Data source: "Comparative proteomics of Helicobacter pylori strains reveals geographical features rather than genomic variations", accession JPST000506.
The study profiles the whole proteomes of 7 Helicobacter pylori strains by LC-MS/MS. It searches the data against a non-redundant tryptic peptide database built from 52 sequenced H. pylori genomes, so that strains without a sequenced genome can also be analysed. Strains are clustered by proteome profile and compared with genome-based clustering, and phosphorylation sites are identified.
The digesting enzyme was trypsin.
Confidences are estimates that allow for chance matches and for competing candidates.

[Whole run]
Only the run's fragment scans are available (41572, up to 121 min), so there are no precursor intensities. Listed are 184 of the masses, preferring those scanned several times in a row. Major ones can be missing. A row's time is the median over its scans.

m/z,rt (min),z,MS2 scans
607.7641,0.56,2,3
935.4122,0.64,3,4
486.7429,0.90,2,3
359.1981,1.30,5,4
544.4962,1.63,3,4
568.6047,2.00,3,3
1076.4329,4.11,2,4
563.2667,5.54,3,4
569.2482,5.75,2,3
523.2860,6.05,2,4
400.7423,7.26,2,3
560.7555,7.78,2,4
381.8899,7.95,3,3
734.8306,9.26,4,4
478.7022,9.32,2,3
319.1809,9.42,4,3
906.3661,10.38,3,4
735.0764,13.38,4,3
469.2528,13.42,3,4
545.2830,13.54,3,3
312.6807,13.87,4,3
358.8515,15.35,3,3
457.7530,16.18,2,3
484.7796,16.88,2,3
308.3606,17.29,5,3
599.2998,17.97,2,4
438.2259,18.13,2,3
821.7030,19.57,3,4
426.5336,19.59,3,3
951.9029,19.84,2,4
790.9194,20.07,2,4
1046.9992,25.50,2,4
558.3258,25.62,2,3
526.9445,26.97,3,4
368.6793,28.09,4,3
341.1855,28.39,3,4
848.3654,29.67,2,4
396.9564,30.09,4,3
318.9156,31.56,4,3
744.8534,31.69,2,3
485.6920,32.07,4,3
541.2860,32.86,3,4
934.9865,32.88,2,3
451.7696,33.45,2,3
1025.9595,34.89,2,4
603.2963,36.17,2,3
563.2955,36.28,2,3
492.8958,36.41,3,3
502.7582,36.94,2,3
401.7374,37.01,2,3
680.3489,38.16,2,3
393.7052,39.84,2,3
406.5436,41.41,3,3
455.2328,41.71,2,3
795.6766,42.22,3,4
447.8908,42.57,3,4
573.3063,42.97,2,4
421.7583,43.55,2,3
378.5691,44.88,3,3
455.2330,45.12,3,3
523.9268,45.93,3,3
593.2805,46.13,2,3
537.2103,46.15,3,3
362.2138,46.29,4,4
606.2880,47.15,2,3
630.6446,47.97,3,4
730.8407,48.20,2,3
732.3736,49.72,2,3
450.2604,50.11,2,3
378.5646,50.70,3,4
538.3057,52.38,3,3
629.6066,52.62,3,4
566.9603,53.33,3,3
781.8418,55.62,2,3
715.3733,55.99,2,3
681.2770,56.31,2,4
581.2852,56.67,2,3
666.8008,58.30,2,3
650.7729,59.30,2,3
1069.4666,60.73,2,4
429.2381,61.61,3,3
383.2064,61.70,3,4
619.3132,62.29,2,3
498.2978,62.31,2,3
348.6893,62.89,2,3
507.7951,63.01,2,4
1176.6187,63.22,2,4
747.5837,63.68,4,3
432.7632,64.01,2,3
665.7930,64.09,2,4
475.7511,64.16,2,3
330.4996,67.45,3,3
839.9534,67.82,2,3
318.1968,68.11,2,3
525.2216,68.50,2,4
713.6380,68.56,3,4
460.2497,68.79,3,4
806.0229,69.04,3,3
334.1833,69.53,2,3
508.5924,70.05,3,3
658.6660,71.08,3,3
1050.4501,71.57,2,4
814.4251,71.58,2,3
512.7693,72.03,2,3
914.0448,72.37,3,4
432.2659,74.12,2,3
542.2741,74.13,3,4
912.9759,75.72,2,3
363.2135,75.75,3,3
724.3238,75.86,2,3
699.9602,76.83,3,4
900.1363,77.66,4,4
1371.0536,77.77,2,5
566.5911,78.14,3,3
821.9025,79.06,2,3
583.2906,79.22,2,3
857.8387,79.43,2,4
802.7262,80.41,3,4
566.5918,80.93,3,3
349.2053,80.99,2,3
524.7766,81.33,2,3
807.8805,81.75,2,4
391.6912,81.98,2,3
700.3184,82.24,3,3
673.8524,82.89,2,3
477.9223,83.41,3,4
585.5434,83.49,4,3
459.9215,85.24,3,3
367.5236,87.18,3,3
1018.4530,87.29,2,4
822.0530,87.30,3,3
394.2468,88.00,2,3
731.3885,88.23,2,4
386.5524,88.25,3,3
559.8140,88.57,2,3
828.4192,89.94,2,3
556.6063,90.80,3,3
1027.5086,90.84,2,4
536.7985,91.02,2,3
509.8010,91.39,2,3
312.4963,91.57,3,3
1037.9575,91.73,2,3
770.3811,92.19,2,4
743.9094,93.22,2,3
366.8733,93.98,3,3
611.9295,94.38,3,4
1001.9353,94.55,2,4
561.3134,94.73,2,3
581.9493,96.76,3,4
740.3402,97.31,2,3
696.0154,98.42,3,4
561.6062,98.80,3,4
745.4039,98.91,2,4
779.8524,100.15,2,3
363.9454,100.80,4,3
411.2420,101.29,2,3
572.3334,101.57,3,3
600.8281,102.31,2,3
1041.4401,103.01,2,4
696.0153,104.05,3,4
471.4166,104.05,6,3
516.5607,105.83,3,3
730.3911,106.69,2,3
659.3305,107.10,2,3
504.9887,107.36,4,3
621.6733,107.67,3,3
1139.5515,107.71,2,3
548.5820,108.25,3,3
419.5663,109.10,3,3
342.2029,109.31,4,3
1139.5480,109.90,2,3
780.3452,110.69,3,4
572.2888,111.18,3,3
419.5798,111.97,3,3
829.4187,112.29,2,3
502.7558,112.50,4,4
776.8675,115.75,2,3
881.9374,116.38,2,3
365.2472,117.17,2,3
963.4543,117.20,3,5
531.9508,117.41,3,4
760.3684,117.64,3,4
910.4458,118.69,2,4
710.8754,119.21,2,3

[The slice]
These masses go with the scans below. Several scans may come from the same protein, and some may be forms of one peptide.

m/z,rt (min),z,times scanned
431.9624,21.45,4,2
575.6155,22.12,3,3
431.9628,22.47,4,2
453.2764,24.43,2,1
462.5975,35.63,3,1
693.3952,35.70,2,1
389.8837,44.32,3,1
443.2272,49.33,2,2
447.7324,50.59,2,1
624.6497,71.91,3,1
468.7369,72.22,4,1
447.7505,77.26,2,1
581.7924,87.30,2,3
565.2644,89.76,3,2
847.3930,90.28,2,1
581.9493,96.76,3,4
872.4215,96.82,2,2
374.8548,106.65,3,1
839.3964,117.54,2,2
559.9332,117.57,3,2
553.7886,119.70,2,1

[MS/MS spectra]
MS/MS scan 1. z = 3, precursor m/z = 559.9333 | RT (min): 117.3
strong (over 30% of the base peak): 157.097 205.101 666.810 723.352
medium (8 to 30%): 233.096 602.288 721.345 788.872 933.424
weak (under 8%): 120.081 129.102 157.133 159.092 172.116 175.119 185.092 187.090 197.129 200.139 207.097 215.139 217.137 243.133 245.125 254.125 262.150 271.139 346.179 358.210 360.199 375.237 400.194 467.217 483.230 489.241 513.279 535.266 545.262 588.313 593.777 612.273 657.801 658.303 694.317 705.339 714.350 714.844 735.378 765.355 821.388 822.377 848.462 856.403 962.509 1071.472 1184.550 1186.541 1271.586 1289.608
Annotation: y1 at 175.119 | y2 at 262.150 | y3 at 375.237 | y4 at 535.266 | y5 at 721.345 | y7 at 933.424 | y7(2+) at 467.217 | y8(2+) at 545.262 | y9(2+) at 602.288 | y10(2+) at 666.810 | y11(2+) at 723.352 | y12(2+) at 788.872 | b2 at 233.096 | b3 at 346.179 | y2-NH3 at 245.125 | y3-NH3 at 358.210 | y9-NH3 at 1186.541 | y9-NH3(2+) at 593.777 | y10-H2O(2+) at 657.801 | y10-NH3(2+) at 658.303 | y11-H2O(2+) at 714.350 | y11-NH3(2+) at 714.844 | a2 at 205.101 | internal IE-CO at 215.139 | internal IE at 243.133 | internal ENR at 400.194 | internal NRPD at 483.230 | internal IENR at 513.279 | immonium W at 159.092
Matches:
#1 TMIENRPDWC(cam)LSR, probability 0.99
Source protein: Isoleucine--tRNA ligase (ileS, P56456)
Another precursor seems to contribute: GVNLFVENAR (2+), giving b2 at 157.097 | b3 at 271.139 | y3 at 360.199 | y4 at 489.241 | y5 at 588.313 | y6 at 735.378 | y7 at 848.462 | y8 at 962.509

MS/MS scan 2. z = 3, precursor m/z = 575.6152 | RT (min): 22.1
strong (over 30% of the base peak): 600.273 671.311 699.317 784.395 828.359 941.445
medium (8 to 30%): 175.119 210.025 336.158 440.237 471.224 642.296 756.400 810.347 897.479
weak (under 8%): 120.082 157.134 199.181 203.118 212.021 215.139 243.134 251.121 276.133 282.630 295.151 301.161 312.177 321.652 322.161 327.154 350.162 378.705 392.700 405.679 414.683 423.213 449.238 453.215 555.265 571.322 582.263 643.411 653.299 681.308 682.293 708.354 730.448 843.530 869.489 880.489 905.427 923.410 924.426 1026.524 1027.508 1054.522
Annotation: y1 at 175.119 | y2 at 312.177 | y3 at 440.237 | y4 at 555.265 | y5 at 642.296 | y5(2+) at 321.652 | y6 at 699.317 | y6(2+) at 350.162 | y7 at 828.359 | y7(2+) at 414.683 | y8 at 941.445 | y8(2+) at 471.224 | y9 at 1054.522 | b9 at 897.479 | y2-NH3 at 295.151 | y3-NH3 at 423.213 | y6-H2O at 681.308 | y6-NH3 at 682.293 | y7-H2O at 810.347 | y7-H2O(2+) at 405.679 | y8-NH3 at 924.426 | internal LE-CO at 215.139 | internal LE at 243.134
Matches:
#1 GQSPSDVILEGSDQHR, probability 0.90
Source protein: Isoleucine--tRNA ligase (ileS, P56456)

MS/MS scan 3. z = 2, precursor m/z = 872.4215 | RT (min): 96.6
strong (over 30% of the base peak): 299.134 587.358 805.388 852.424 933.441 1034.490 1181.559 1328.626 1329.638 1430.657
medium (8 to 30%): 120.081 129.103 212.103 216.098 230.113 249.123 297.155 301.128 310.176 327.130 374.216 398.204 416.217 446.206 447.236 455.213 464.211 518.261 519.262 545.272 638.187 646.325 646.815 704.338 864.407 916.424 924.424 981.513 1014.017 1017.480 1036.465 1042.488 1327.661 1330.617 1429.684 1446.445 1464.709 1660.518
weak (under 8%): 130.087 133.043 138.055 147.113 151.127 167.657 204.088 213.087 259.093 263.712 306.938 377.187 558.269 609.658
Annotation: y1 at 147.113 | y2 at 310.176 | y3 at 447.236 | y5 at 704.338 | y6 at 805.388 | y7 at 933.441 | y8 at 1034.490 | y9 at 1181.559 | y10 at 1328.626 | y11 at 1429.684 | b4 at 416.217 | y1-H2O at 129.103 | y1-NH3 at 130.087 | y4-NH3 at 558.269 | y7-NH3 at 916.424 | b3-H2O at 297.155 | b4-H2O at 398.204 | b5-H2O at 545.272 | internal QT-H2O at 212.103 | internal SQ at 216.098 | internal QT at 230.113 | internal TF at 249.123 | internal HY at 301.128 | internal SQTF at 464.211 | immonium F at 120.081 | y10+i at 1329.638
Matches:
#1 VSQTFFTQTEQHYK, probability 0.99
Source protein: Isoleucine--tRNA ligase (ileS, P56456)

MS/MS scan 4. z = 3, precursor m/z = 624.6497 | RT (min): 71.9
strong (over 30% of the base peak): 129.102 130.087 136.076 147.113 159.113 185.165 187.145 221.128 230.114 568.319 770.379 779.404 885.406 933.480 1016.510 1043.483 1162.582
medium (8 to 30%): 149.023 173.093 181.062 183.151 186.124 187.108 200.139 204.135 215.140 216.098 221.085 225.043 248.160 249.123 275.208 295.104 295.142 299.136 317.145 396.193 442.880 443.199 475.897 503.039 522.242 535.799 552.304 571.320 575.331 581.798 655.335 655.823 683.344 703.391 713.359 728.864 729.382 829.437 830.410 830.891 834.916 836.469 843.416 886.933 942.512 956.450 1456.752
Relative to scan 3, the neutral mass is about 128.10 Da heavier. Recurring here: that scan's y1. Shifted by that mass: scan 3's y3 to 575.331 (y4 here), y6 to 933.480 (y7 here), y8 to 1162.582 (y9 here).
Annotation: y1 at 147.113 | y2 at 275.208 | y4 at 575.331 | y5 at 703.391 | y7 at 933.480 | y9 at 1162.582 | y9(2+) at 581.798 | y10(2+) at 655.335 | y11(2+) at 728.864 | y12(2+) at 779.404 | y13(2+) at 843.416 | y14(2+) at 886.933 | b2 at 187.108 | y1-H2O at 129.102 | y1-NH3 at 130.087 | y12-H2O(2+) at 770.379 | y13-NH3(2+) at 834.916 | a2 at 159.113 | internal SQT-H2O at 299.136 | internal SQT at 317.145 | internal TFF at 396.193 | immonium Y at 136.076
Matches:
#1 VSQTFFTQTEQHYKK, probability 0.99
Source protein: Isoleucine--tRNA ligase (ileS, P56456)

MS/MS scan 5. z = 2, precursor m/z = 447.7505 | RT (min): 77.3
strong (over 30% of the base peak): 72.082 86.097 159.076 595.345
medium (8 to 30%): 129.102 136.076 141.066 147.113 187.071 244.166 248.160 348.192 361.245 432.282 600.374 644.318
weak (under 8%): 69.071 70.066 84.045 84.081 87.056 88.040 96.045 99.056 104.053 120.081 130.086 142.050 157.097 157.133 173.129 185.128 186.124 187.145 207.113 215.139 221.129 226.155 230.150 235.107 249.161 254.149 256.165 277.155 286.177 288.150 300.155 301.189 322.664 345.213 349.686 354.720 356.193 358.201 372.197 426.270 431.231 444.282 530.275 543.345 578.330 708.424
Annotation: y1 at 147.113 | y2 at 248.160 | y3 at 361.245 | y4 at 432.282 | y5 at 595.345 | y6 at 708.424 | y6(2+) at 354.720 | b2 at 187.071 | b3 at 300.155 | y1-H2O at 129.102 | y1-NH3 at 130.086 | y2-H2O at 230.150 | a1 at 88.040 | a2 at 159.076 | internal AI-CO at 157.133 | internal AI at 185.128 | internal LT-CO at 187.145 | internal YA-CO at 207.113 | internal LT at 215.139 | internal YA at 235.107 | internal IY-CO at 249.161 | internal IY at 277.155 | internal ALT at 286.177 | internal AIY at 348.192 | immonium K-NH3 at 84.081 | immonium L/I at 86.097 | immonium Y at 136.076
Matches:
#1 DAIYALTK, probability 0.99
Source protein: a variant or close relative of Isoleucine--tRNA ligase (ileS, P56456)
Another precursor seems to contribute: MRLENVGVVTPK (3+), giving y2 at 244.166 | b2 at 288.150 | y3 at 345.213 | y4 at 444.282 | b4 at 530.275 | y6 at 600.374 | b5 at 644.318

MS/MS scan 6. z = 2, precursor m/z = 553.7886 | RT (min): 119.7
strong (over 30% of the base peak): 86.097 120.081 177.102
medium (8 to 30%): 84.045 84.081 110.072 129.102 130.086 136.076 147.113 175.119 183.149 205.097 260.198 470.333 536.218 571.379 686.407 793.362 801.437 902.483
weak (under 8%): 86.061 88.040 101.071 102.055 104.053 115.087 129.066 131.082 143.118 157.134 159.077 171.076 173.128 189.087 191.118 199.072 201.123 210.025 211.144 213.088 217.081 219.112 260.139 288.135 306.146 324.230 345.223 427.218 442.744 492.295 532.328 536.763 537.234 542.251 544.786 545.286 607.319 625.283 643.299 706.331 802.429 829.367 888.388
Annotation: y1 at 147.113 | y2 at 260.198 | y4 at 470.333 | y5 at 571.379 | y6 at 686.407 | y7 at 801.437 | y8 at 902.483 | b2 at 205.097 | b3 at 306.146 | y1-H2O at 129.102 | y1-NH3 at 130.086 | y8-H2O(2+) at 442.744 | b3-H2O at 288.135 | b8-H2O at 829.367 | a2 at 177.102 | precursor-H2O(2+) at 544.786 | internal PL-CO at 183.149 | internal TD-CO at 189.087 | internal TD-H2O at 199.072 | internal PL at 211.144 | internal TD at 217.081 | internal PLI at 324.230 | internal DTPL at 427.218 | immonium K-NH3 at 84.081 | immonium L/I at 86.097 | immonium D at 88.040 | immonium F at 120.081 | precursor-H2O(2+)+i at 545.286
Matches:
#1 GFTDDTPLIK, probability 0.99
Source protein: Flagellar motor protein MotB (motB, A0A0J8H8I1)

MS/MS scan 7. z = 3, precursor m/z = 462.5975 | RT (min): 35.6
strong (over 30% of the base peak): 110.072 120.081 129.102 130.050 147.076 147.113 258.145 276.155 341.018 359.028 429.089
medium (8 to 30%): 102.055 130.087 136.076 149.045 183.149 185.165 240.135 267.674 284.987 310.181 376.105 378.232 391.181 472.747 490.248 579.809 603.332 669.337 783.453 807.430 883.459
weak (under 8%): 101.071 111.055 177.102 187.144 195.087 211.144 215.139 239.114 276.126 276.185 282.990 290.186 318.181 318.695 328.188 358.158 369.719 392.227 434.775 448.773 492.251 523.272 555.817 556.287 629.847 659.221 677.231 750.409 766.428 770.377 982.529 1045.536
Annotation: y1 at 147.113 | y2 at 276.155 | y3 at 391.181 | y4 at 490.248 | y5 at 603.332 | y6 at 750.409 | y7 at 807.430 | y8(2+) at 472.747 | y9 at 1045.536 | y9(2+) at 523.272 | y10(2+) at 579.809 | b5(2+) at 290.186 | b6(2+) at 318.695 | b7 at 783.453 | b7(2+) at 392.227 | b8(2+) at 448.773 | b10(2+) at 555.817 | y1-H2O at 129.102 | y1-NH3 at 130.087 | y2-H2O at 258.145 | b2-NH3 at 211.144 | b6-NH3(2+) at 310.181 | b7-NH3 at 766.428 | internal IT-CO at 187.144 | internal HG at 195.087 | internal IT at 215.139 | internal TH at 239.114 | internal GFI at 318.181 | internal IVD at 328.188 | immonium E at 102.055 | immonium H at 110.072 | immonium F at 120.081
Matches:
#1 KVITHGFIVDEK, probability 0.99
Source protein: Isoleucine--tRNA ligase (ileS, P56456)

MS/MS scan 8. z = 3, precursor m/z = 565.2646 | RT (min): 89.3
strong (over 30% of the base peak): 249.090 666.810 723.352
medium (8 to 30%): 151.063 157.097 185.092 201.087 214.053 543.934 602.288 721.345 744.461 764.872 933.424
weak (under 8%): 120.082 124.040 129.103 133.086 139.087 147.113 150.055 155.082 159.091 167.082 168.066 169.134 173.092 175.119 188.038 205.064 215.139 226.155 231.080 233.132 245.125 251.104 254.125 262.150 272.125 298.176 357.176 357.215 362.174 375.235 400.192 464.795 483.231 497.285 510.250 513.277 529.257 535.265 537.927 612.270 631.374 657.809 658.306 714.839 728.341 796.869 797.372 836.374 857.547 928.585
Relative to scan 1, this peptide measures about 15.99 Da heavier. Recurring here: scan 1's y2, y3, y4, y5, y7, y9(2+), y10(2+) and y11(2+). Shifted by that mass, divided by the ion's charge: scan 1's b2 to 249.090, b3 to 362.174, y12(2+) to 796.869.
Annotation: y1 at 175.119 | y2 at 262.150 | y3 at 375.235 | y4 at 535.265 | y5 at 721.345 | y6 at 836.374 | y7 at 933.424 | y9(2+) at 602.288 | y10(2+) at 666.810 | y11(2+) at 723.352 | y12(2+) at 796.869 | b2 at 249.090 | b3 at 362.174 | y2-NH3 at 245.125 | y10-H2O(2+) at 657.809 | y11-NH3(2+) at 714.839 | y12-CH4SO(2+) at 764.872 | b2-CH4SO at 185.092 | b2-H2O at 231.080 | b3-CH4SO at 298.176 | precursor-CH4SO(3+) at 543.934 | internal IEN at 357.176 | internal ENR at 400.192 | internal NRPD at 483.231 | internal IENR at 513.277 | immonium W at 159.091 | y10-H2O(2+)+i at 658.306 | y12(2+)+i at 797.372
Matches:
#1 TM(ox)IENRPDWC(cam)LSR, probability 0.99
Source protein: Isoleucine--tRNA ligase (ileS, P56456)

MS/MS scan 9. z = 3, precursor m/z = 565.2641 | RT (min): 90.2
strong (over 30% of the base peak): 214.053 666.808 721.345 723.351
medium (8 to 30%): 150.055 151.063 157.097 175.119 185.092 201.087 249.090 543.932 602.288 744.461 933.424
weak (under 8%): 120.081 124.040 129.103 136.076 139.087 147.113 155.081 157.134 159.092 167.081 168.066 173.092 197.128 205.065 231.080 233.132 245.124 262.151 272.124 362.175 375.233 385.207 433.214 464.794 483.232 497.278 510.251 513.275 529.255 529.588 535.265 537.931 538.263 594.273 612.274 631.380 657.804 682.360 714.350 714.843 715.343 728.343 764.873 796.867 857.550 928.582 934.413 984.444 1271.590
Same precursor as scan 8. Shared peaks include scan 8's y3, y4, y5, y7, y9(2+), y10(2+), y11(2+) and y12(2+).
Annotation: y1 at 175.119 | y2 at 262.151 | y3 at 375.233 | y4 at 535.265 | y5 at 721.345 | y7 at 933.424 | y9(2+) at 602.288 | y10(2+) at 666.808 | y11(2+) at 723.351 | y12(2+) at 796.867 | b2 at 249.090 | b3 at 362.175 | y2-NH3 at 245.124 | y10-H2O(2+) at 657.804 | y11-H2O(2+) at 714.350 | y11-NH3(2+) at 714.843 | y12-CH4SO(2+) at 764.873 | b2-CH4SO at 185.092 | b2-H2O at 231.080 | precursor-CH4SO(3+) at 543.932 | internal NRPD at 483.232 | internal IENR at 513.275 | immonium W at 159.092 | y11-NH3(2+)+i at 715.343
Matches:
#1 TM(ox)IENRPDWC(cam)LSR, probability 0.99
Source protein: Isoleucine--tRNA ligase (ileS, P56456)

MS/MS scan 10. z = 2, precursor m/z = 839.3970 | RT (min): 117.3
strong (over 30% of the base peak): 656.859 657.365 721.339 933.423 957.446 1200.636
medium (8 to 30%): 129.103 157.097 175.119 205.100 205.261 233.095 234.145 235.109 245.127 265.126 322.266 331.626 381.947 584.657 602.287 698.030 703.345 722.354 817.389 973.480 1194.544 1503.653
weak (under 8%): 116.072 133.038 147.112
Same neutral mass as scan 1, at another charge and at about the same time. The peaks in common include that scan's b2, y1, y5, y7 and y9(2+).
Annotation: y1 at 175.119 | y5 at 721.339 | y7 at 933.423 | y9(2+) at 602.287 | b2 at 233.095 | b8 at 957.446 | y2-NH3 at 245.127 | a2 at 205.100
Matches:
#1 TMIENRPDWC(cam)LSR, probability 0.90
Source protein: Isoleucine--tRNA ligase (ileS, P56456)

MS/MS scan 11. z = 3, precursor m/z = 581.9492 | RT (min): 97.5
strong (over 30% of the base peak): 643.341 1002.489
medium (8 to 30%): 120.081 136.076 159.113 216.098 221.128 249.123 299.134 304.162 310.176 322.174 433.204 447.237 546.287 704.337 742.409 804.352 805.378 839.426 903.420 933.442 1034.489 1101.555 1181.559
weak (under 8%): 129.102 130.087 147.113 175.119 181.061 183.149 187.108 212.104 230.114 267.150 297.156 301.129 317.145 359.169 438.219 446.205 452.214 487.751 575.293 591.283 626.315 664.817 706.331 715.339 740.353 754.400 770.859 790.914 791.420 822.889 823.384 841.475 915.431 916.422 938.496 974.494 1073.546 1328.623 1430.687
Same neutral mass as scan 3, at another charge. Recurring here: scan 3's y2, y3, y5, y6, y7, y8, y9 and y10.
Annotation: y1 at 147.113 | y2 at 310.176 | y3 at 447.237 | y4 at 575.293 | y5 at 704.337 | y6 at 805.378 | y7 at 933.442 | y8 at 1034.489 | y9 at 1181.559 | y9(2+) at 591.283 | y10 at 1328.623 | y10(2+) at 664.817 | y11(2+) at 715.339 | y13(2+) at 822.889 | b2 at 187.108 | y1-H2O at 129.102 | y1-NH3 at 130.087 | y7-H2O at 915.431 | y7-NH3 at 916.422 | y11-H2O(2+) at 706.331 | y12-NH3(2+) at 770.859 | b3-H2O at 297.156 | a2 at 159.113 | internal SQT-H2O at 299.134 | internal SQT at 317.145 | immonium F at 120.081 | immonium Y at 136.076 | y13(2+)+i at 823.384
Matches:
#1 VSQTFFTQTEQHYK, probability 0.99
Source protein: Isoleucine--tRNA ligase (ileS, P56456)
Another precursor seems to contribute: YPEREEVVVPIEER (3+), giving y1 at 175.119 | y2 at 304.162 | y3 at 433.204 | y4 at 546.287 | y5 at 643.341 | y6 at 742.409 | b6 at 804.352 | y7 at 841.475 | b7 at 903.420 | b8 at 1002.489 | b9 at 1101.555

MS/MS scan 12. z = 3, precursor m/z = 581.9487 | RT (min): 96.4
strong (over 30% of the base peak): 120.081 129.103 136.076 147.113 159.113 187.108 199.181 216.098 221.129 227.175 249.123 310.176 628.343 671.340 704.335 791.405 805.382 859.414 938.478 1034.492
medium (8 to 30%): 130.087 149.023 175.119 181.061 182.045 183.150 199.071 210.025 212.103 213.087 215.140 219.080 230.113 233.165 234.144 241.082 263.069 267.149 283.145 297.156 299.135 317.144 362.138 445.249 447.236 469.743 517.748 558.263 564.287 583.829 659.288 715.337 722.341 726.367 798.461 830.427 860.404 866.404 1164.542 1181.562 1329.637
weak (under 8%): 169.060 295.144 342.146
The same precursor as scan 11. The peaks in common include that scan's y1, y2, y3, y5, y6, y8, y9 and y11(2+).
Annotation: y1 at 147.113 | y2 at 310.176 | y3 at 447.236 | y5 at 704.335 | y6 at 805.382 | y8 at 1034.492 | y8(2+) at 517.748 | y9 at 1181.562 | y11(2+) at 715.337 | b2 at 187.108 | y1-H2O at 129.103 | y1-NH3 at 130.087 | y4-NH3 at 558.263 | y9-NH3 at 1164.542 | b3-H2O at 297.156 | a2 at 159.113 | internal SQT-H2O at 299.135 | internal SQT at 317.144 | immonium F at 120.081 | immonium Y at 136.076
Matches:
#1 VSQTFFTQTEQHYK, probability 0.99
Source protein: Isoleucine--tRNA ligase (ileS, P56456)

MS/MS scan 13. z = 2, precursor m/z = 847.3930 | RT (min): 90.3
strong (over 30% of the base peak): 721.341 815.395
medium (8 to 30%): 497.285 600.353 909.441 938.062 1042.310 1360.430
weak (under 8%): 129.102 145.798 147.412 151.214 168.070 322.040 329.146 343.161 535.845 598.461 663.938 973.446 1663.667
Annotation: y5 at 721.341 | b8 at 973.446 | b8-CH4SO at 909.441 | precursor-CH4SO(2+) at 815.395
Matches:
#1 TM(ox)IENRPDWC(cam)LSR, probability 0.60
Source protein: Isoleucine--tRNA ligase (ileS, P56456), if the peptide is right

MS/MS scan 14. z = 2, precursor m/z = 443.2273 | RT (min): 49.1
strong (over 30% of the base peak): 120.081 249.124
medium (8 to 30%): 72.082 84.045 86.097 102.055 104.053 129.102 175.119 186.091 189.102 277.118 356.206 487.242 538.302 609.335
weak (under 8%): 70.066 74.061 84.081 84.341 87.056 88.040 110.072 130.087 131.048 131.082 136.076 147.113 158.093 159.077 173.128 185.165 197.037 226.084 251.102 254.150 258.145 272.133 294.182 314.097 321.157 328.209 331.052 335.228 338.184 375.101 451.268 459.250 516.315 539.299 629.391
Annotation: y1 at 175.119 | y2 at 338.184 | y3 at 451.268 | y4 at 538.302 | y5 at 609.335 | b2 at 277.118 | y1-NH3 at 158.093 | y2-NH3 at 321.157 | a2 at 249.124 | internal AS-CO at 131.082 | internal AS at 159.077 | immonium E-H2O at 84.045 | immonium L/I at 86.097 | immonium E at 102.055 | immonium F at 120.081 | immonium Y at 136.076
Matches:
#1 FEASIYR, probability 0.99
Source protein: Isoleucine--tRNA ligase (ileS, P56456)

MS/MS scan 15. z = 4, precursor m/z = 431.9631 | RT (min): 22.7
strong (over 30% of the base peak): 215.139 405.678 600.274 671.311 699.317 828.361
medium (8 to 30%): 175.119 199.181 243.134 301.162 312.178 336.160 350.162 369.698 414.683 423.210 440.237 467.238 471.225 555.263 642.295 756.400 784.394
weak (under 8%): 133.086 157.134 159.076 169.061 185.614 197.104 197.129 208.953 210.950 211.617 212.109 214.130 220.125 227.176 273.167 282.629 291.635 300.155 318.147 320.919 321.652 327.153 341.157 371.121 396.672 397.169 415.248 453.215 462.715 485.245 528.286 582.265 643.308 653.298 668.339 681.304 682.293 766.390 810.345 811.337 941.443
The same neutral mass as scan 2, at another charge. The peaks in common include scan 2's y5, y5(2+), y6, y6(2+), y7, y7(2+), y8 and y8(2+).
Annotation: y1 at 175.119 | y2 at 312.178 | y3 at 440.237 | y4 at 555.263 | y5 at 642.295 | y5(2+) at 321.652 | y6 at 699.317 | y6(2+) at 350.162 | y7 at 828.361 | y7(2+) at 414.683 | y8 at 941.443 | y8(2+) at 471.225 | y3-NH3 at 423.210 | y3-NH3(2+) at 212.109 | y6-H2O at 681.304 | y6-NH3 at 682.293 | y6-H2O(2+) at 341.157 | y7-H2O at 810.345 | y7-NH3 at 811.337 | y7-H2O(2+) at 405.678 | y8-NH3(2+) at 462.715 | b2-NH3 at 169.061 | internal IL-CO at 199.181 | internal LE-CO at 215.139 | internal IL at 227.176 | internal LE at 243.134 | internal LEG at 300.155
Matches:
#1 GQSPSDVILEGSDQHR, probability 0.90
Source protein: Isoleucine--tRNA ligase (ileS, P56456)

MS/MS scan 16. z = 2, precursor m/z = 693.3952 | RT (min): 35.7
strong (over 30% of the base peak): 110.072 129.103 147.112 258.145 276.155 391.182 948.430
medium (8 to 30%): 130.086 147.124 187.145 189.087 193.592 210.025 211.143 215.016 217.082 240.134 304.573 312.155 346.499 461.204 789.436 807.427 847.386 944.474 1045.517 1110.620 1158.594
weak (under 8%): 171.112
Same neutral mass as scan 7, at another charge and at about the same time. Recurring here: that scan's y1, y2, y3, y7 and y9.
Annotation: y1 at 147.112 | y2 at 276.155 | y3 at 391.182 | y7 at 807.427 | y8 at 944.474 | y9 at 1045.517 | y10 at 1158.594 | b10 at 1110.620 | y1-H2O at 129.103 | y1-NH3 at 130.086 | y2-H2O at 258.145 | b2-NH3 at 211.143 | immonium H at 110.072
Matches:
#1 KVITHGFIVDEK, probability 0.99
Source protein: Isoleucine--tRNA ligase (ileS, P56456)

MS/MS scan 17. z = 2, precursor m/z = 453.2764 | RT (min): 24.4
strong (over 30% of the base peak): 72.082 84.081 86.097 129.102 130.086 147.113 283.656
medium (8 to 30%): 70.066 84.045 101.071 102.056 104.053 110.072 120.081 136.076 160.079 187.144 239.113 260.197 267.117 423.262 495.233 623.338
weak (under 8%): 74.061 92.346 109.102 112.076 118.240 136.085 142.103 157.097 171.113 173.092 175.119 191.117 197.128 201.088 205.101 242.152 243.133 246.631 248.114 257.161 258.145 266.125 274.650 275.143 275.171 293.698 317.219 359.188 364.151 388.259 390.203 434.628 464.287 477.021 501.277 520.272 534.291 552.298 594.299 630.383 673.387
Annotation: y1 at 147.113 | y2 at 275.171 | y3 at 388.259 | y5 at 630.383 | y1-H2O at 129.102 | y1-NH3 at 130.086 | y2-H2O at 257.161 | y2-NH3 at 258.145 | b4-NH3 at 501.277 | internal FLE at 390.203 | immonium E-H2O at 84.045 | immonium K-NH3 at 84.081 | immonium L/I at 86.097 | immonium Q at 101.071 | immonium E at 102.056 | immonium F at 120.081
Matches:
#1 KFLEIQK, probability 0.90
Source protein: Isoleucine--tRNA ligase (ileS, P56456)

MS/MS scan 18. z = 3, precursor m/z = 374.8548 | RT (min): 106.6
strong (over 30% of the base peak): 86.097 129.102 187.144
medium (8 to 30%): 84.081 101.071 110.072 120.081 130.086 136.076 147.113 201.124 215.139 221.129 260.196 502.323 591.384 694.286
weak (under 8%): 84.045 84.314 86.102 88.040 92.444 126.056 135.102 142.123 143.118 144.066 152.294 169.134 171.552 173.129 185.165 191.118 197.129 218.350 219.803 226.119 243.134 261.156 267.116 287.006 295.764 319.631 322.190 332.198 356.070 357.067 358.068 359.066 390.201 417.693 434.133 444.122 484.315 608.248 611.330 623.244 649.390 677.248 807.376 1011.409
Annotation: nothing assigned
Matches: no peptide assigned

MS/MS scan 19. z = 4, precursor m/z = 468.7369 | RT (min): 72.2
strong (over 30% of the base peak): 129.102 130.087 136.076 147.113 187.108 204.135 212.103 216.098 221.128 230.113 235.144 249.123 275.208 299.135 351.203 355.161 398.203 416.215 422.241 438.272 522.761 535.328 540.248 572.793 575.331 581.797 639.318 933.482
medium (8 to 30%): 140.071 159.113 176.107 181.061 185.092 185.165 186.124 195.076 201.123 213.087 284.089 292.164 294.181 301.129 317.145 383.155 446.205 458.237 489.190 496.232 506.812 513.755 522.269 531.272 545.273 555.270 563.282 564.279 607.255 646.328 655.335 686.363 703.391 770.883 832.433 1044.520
The same neutral mass as scan 4, in a different charge state and at about the same time. Shared peaks include scan 4's b2, y1, y2, y4, y5, y7, y9(2+) and y10(2+).
Annotation: y1 at 147.113 | y2 at 275.208 | y3 at 438.272 | y4 at 575.331 | y5 at 703.391 | y6 at 832.433 | y7 at 933.482 | y8(2+) at 531.272 | y9(2+) at 581.797 | y10(2+) at 655.335 | b2 at 187.108 | b4 at 416.215 | b5 at 563.282 | y1-H2O at 129.102 | y1-NH3 at 130.087 | y5-NH3 at 686.363 | y7-H2O(2+) at 458.237 | y8-NH3 at 1044.520 | y8-H2O(2+) at 522.269 | y8-NH3(2+) at 522.761 | y9-H2O(2+) at 572.793 | y10-H2O(2+) at 646.328 | y12-NH3(2+) at 770.883 | b4-H2O at 398.203 | b5-H2O at 545.273 | a2 at 159.113 | internal QT-H2O at 212.103 | internal SQ at 216.098 | internal TF-CO at 221.128 | internal QT at 230.113 | internal TF at 249.123 | internal YK at 292.164 | internal SQT-H2O at 299.135 | internal HY at 301.129 | internal SQT at 317.145 | immonium Y at 136.076
Matches:
#1 VSQTFFTQTEQHYKK, probability 0.99
Source protein: Isoleucine--tRNA ligase (ileS, P56456)

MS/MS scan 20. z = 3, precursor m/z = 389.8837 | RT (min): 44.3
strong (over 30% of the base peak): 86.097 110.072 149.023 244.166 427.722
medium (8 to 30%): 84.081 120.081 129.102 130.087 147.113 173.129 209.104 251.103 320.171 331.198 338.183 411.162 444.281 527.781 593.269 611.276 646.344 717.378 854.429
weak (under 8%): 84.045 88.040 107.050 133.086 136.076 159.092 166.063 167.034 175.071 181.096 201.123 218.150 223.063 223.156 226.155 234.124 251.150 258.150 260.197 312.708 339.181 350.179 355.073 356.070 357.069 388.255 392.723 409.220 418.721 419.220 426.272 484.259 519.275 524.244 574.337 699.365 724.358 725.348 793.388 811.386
Annotation: y1 at 147.113 | y2 at 244.166 | y3 at 331.198 | y4 at 444.281 | y6 at 646.344 | y7 at 717.378 | y8 at 854.429 | y8(2+) at 427.722 | y9(2+) at 484.259 | y10(2+) at 527.781 | b2 at 201.123 | b7 at 724.358 | y1-H2O at 129.102 | y1-NH3 at 130.087 | y2-H2O at 226.155 | y4-H2O at 426.272 | y7-H2O at 699.365 | y8-H2O(2+) at 418.721 | a2 at 173.129 | internal HA at 209.104 | internal IH-CO at 223.156 | internal IH at 251.150 | internal SIH-H2O at 320.171 | internal SIH at 338.183 | internal SIHA at 409.220 | internal HASD at 411.162 | immonium K-NH3 at 84.081 | immonium L/I at 86.097 | immonium D at 88.040 | immonium H at 110.072
Matches:
#1 LSIHASDISPK, probability 0.50
#2 ISIHASDISPK, probability 0.50
Mass alone cannot separate the I and L versions.
Source protein: peptide chain release factor N(5)-glutamine methyltransferase (EC547_05790, A0AB37UZA7)

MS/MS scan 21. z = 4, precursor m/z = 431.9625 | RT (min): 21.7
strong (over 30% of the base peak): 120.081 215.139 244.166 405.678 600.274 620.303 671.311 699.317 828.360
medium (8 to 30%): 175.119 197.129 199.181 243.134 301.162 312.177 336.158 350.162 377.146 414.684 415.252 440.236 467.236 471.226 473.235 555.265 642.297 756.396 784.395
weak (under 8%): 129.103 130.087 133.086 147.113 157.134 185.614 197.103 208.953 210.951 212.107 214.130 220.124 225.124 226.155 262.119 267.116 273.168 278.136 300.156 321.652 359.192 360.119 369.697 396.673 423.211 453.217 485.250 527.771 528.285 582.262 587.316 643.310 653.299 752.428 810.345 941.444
The same precursor as scan 15. Shared peaks include that scan's y5, y5(2+), y6, y6(2+), y7, y7(2+), y8 and y8(2+).
Annotation: y1 at 175.119 | y2 at 312.177 | y3 at 440.236 | y4 at 555.265 | y4(2+) at 278.136 | y5 at 642.297 | y5(2+) at 321.652 | y6 at 699.317 | y6(2+) at 350.162 | y7 at 828.360 | y7(2+) at 414.684 | y8 at 941.444 | y8(2+) at 471.226 | y9(2+) at 527.771 | y3-NH3 at 423.211 | y3-NH3(2+) at 212.107 | y7-H2O at 810.345 | y7-H2O(2+) at 405.678 | internal LE-CO at 215.139 | internal LE-H2O at 225.124 | internal LE at 243.134 | internal LEG at 300.156
Matches:
#1 GQSPSDVILEGSDQHR, probability 0.99
Source protein: Isoleucine--tRNA ligase (ileS, P56456)

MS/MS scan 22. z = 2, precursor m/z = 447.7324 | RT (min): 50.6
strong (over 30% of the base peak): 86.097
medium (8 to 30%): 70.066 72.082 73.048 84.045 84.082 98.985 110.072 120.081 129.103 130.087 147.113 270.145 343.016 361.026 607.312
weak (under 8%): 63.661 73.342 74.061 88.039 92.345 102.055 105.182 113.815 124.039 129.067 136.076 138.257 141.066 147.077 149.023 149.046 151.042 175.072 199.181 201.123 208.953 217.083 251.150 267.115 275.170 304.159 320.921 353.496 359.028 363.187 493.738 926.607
Annotation: y1 at 147.113 | y3 at 363.187 | y5 at 607.312 | y5(2+) at 304.159 | b2 at 175.072 | y1-H2O at 129.103 | y1-NH3 at 130.087 | b3-H2O at 270.145 | a2 at 147.077 | internal SL at 201.123 | internal SE at 217.083 | immonium P at 70.066 | immonium E-H2O at 84.045 | immonium K-NH3 at 84.082 | immonium L/I at 86.097 | immonium E at 102.055 | immonium F at 120.081
Matches:
#1 SSLPFSEK, probability 0.45
Source protein: DNA primase (dnaG, P56064), if the peptide is right

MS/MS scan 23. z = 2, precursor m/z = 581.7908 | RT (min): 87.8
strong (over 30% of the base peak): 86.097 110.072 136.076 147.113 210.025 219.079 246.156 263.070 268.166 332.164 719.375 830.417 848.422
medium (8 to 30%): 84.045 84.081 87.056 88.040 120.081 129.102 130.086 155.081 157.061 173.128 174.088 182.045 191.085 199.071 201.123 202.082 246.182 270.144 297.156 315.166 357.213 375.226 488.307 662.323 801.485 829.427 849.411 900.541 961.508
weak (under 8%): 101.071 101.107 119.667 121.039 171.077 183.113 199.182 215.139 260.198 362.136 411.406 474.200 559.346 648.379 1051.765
Annotation: y1 at 147.113 | y2 at 246.182 | y3 at 375.226 | y4 at 488.307 | y5 at 559.346 | y6 at 719.375 | y7 at 848.422 | y8 at 961.508 | b2 at 202.082 | b3 at 315.166 | y1-H2O at 129.102 | y1-NH3 at 130.086 | y3-H2O at 357.213 | y7-H2O at 830.417 | b3-H2O at 297.156 | a1 at 87.056 | a2 at 174.088 | internal LEC(cam)A at 474.200 | immonium E-H2O at 84.045 | immonium K-NH3 at 84.081 | immonium L/I at 86.097 | immonium K at 101.107
Matches:
#1 NSLEC(cam)AIEVK, probability 0.99
Source protein: Isoleucine--tRNA ligase (ileS, P56456)

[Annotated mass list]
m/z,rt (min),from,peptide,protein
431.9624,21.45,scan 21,GQSPSDVILEGSDQHR,ileS
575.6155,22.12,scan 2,GQSPSDVILEGSDQHR,ileS
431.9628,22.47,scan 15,GQSPSDVILEGSDQHR,ileS
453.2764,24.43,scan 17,KFLEIQK,ileS
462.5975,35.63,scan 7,KVITHGFIVDEK,ileS
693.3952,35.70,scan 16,KVITHGFIVDEK,ileS
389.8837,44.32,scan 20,LSIHASDISPK (I or L uncertain),peptide chain release factor N(5)-glutamine methyltransferase (A0AB37UZA7)
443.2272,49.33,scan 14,FEASIYR,ileS
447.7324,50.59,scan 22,SSLPFSEK (only a guess),"dnaG, if the peptide is right"
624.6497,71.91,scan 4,VSQTFFTQTEQHYKK,ileS
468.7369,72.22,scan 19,VSQTFFTQTEQHYKK,ileS
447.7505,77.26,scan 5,DAIYALTK,a variant or close relative of ileS
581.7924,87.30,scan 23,NSLEC(cam)AIEVK,ileS
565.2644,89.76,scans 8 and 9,TM(ox)IENRPDWC(cam)LSR,ileS
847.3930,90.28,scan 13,TM(ox)IENRPDWC(cam)LSR (uncertain),"ileS, if the peptide is right"
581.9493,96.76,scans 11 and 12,VSQTFFTQTEQHYK,ileS
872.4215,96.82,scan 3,VSQTFFTQTEQHYK,ileS
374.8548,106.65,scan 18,unlabelled,-
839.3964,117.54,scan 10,TMIENRPDWC(cam)LSR,ileS
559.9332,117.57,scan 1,TMIENRPDWC(cam)LSR,ileS
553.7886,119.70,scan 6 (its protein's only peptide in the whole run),GFTDDTPLIK,motB (rests on one peptide)

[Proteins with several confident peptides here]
- Scans 1, 2, 3, 4, 5, 7, 8, 9, 10, 11, 12, 14, 15, 16, 17, 19, 21 and 23: 9 peptides of Isoleucine--tRNA ligase (ileS, P56456) or of its close relatives. Scan 13 may belong here too.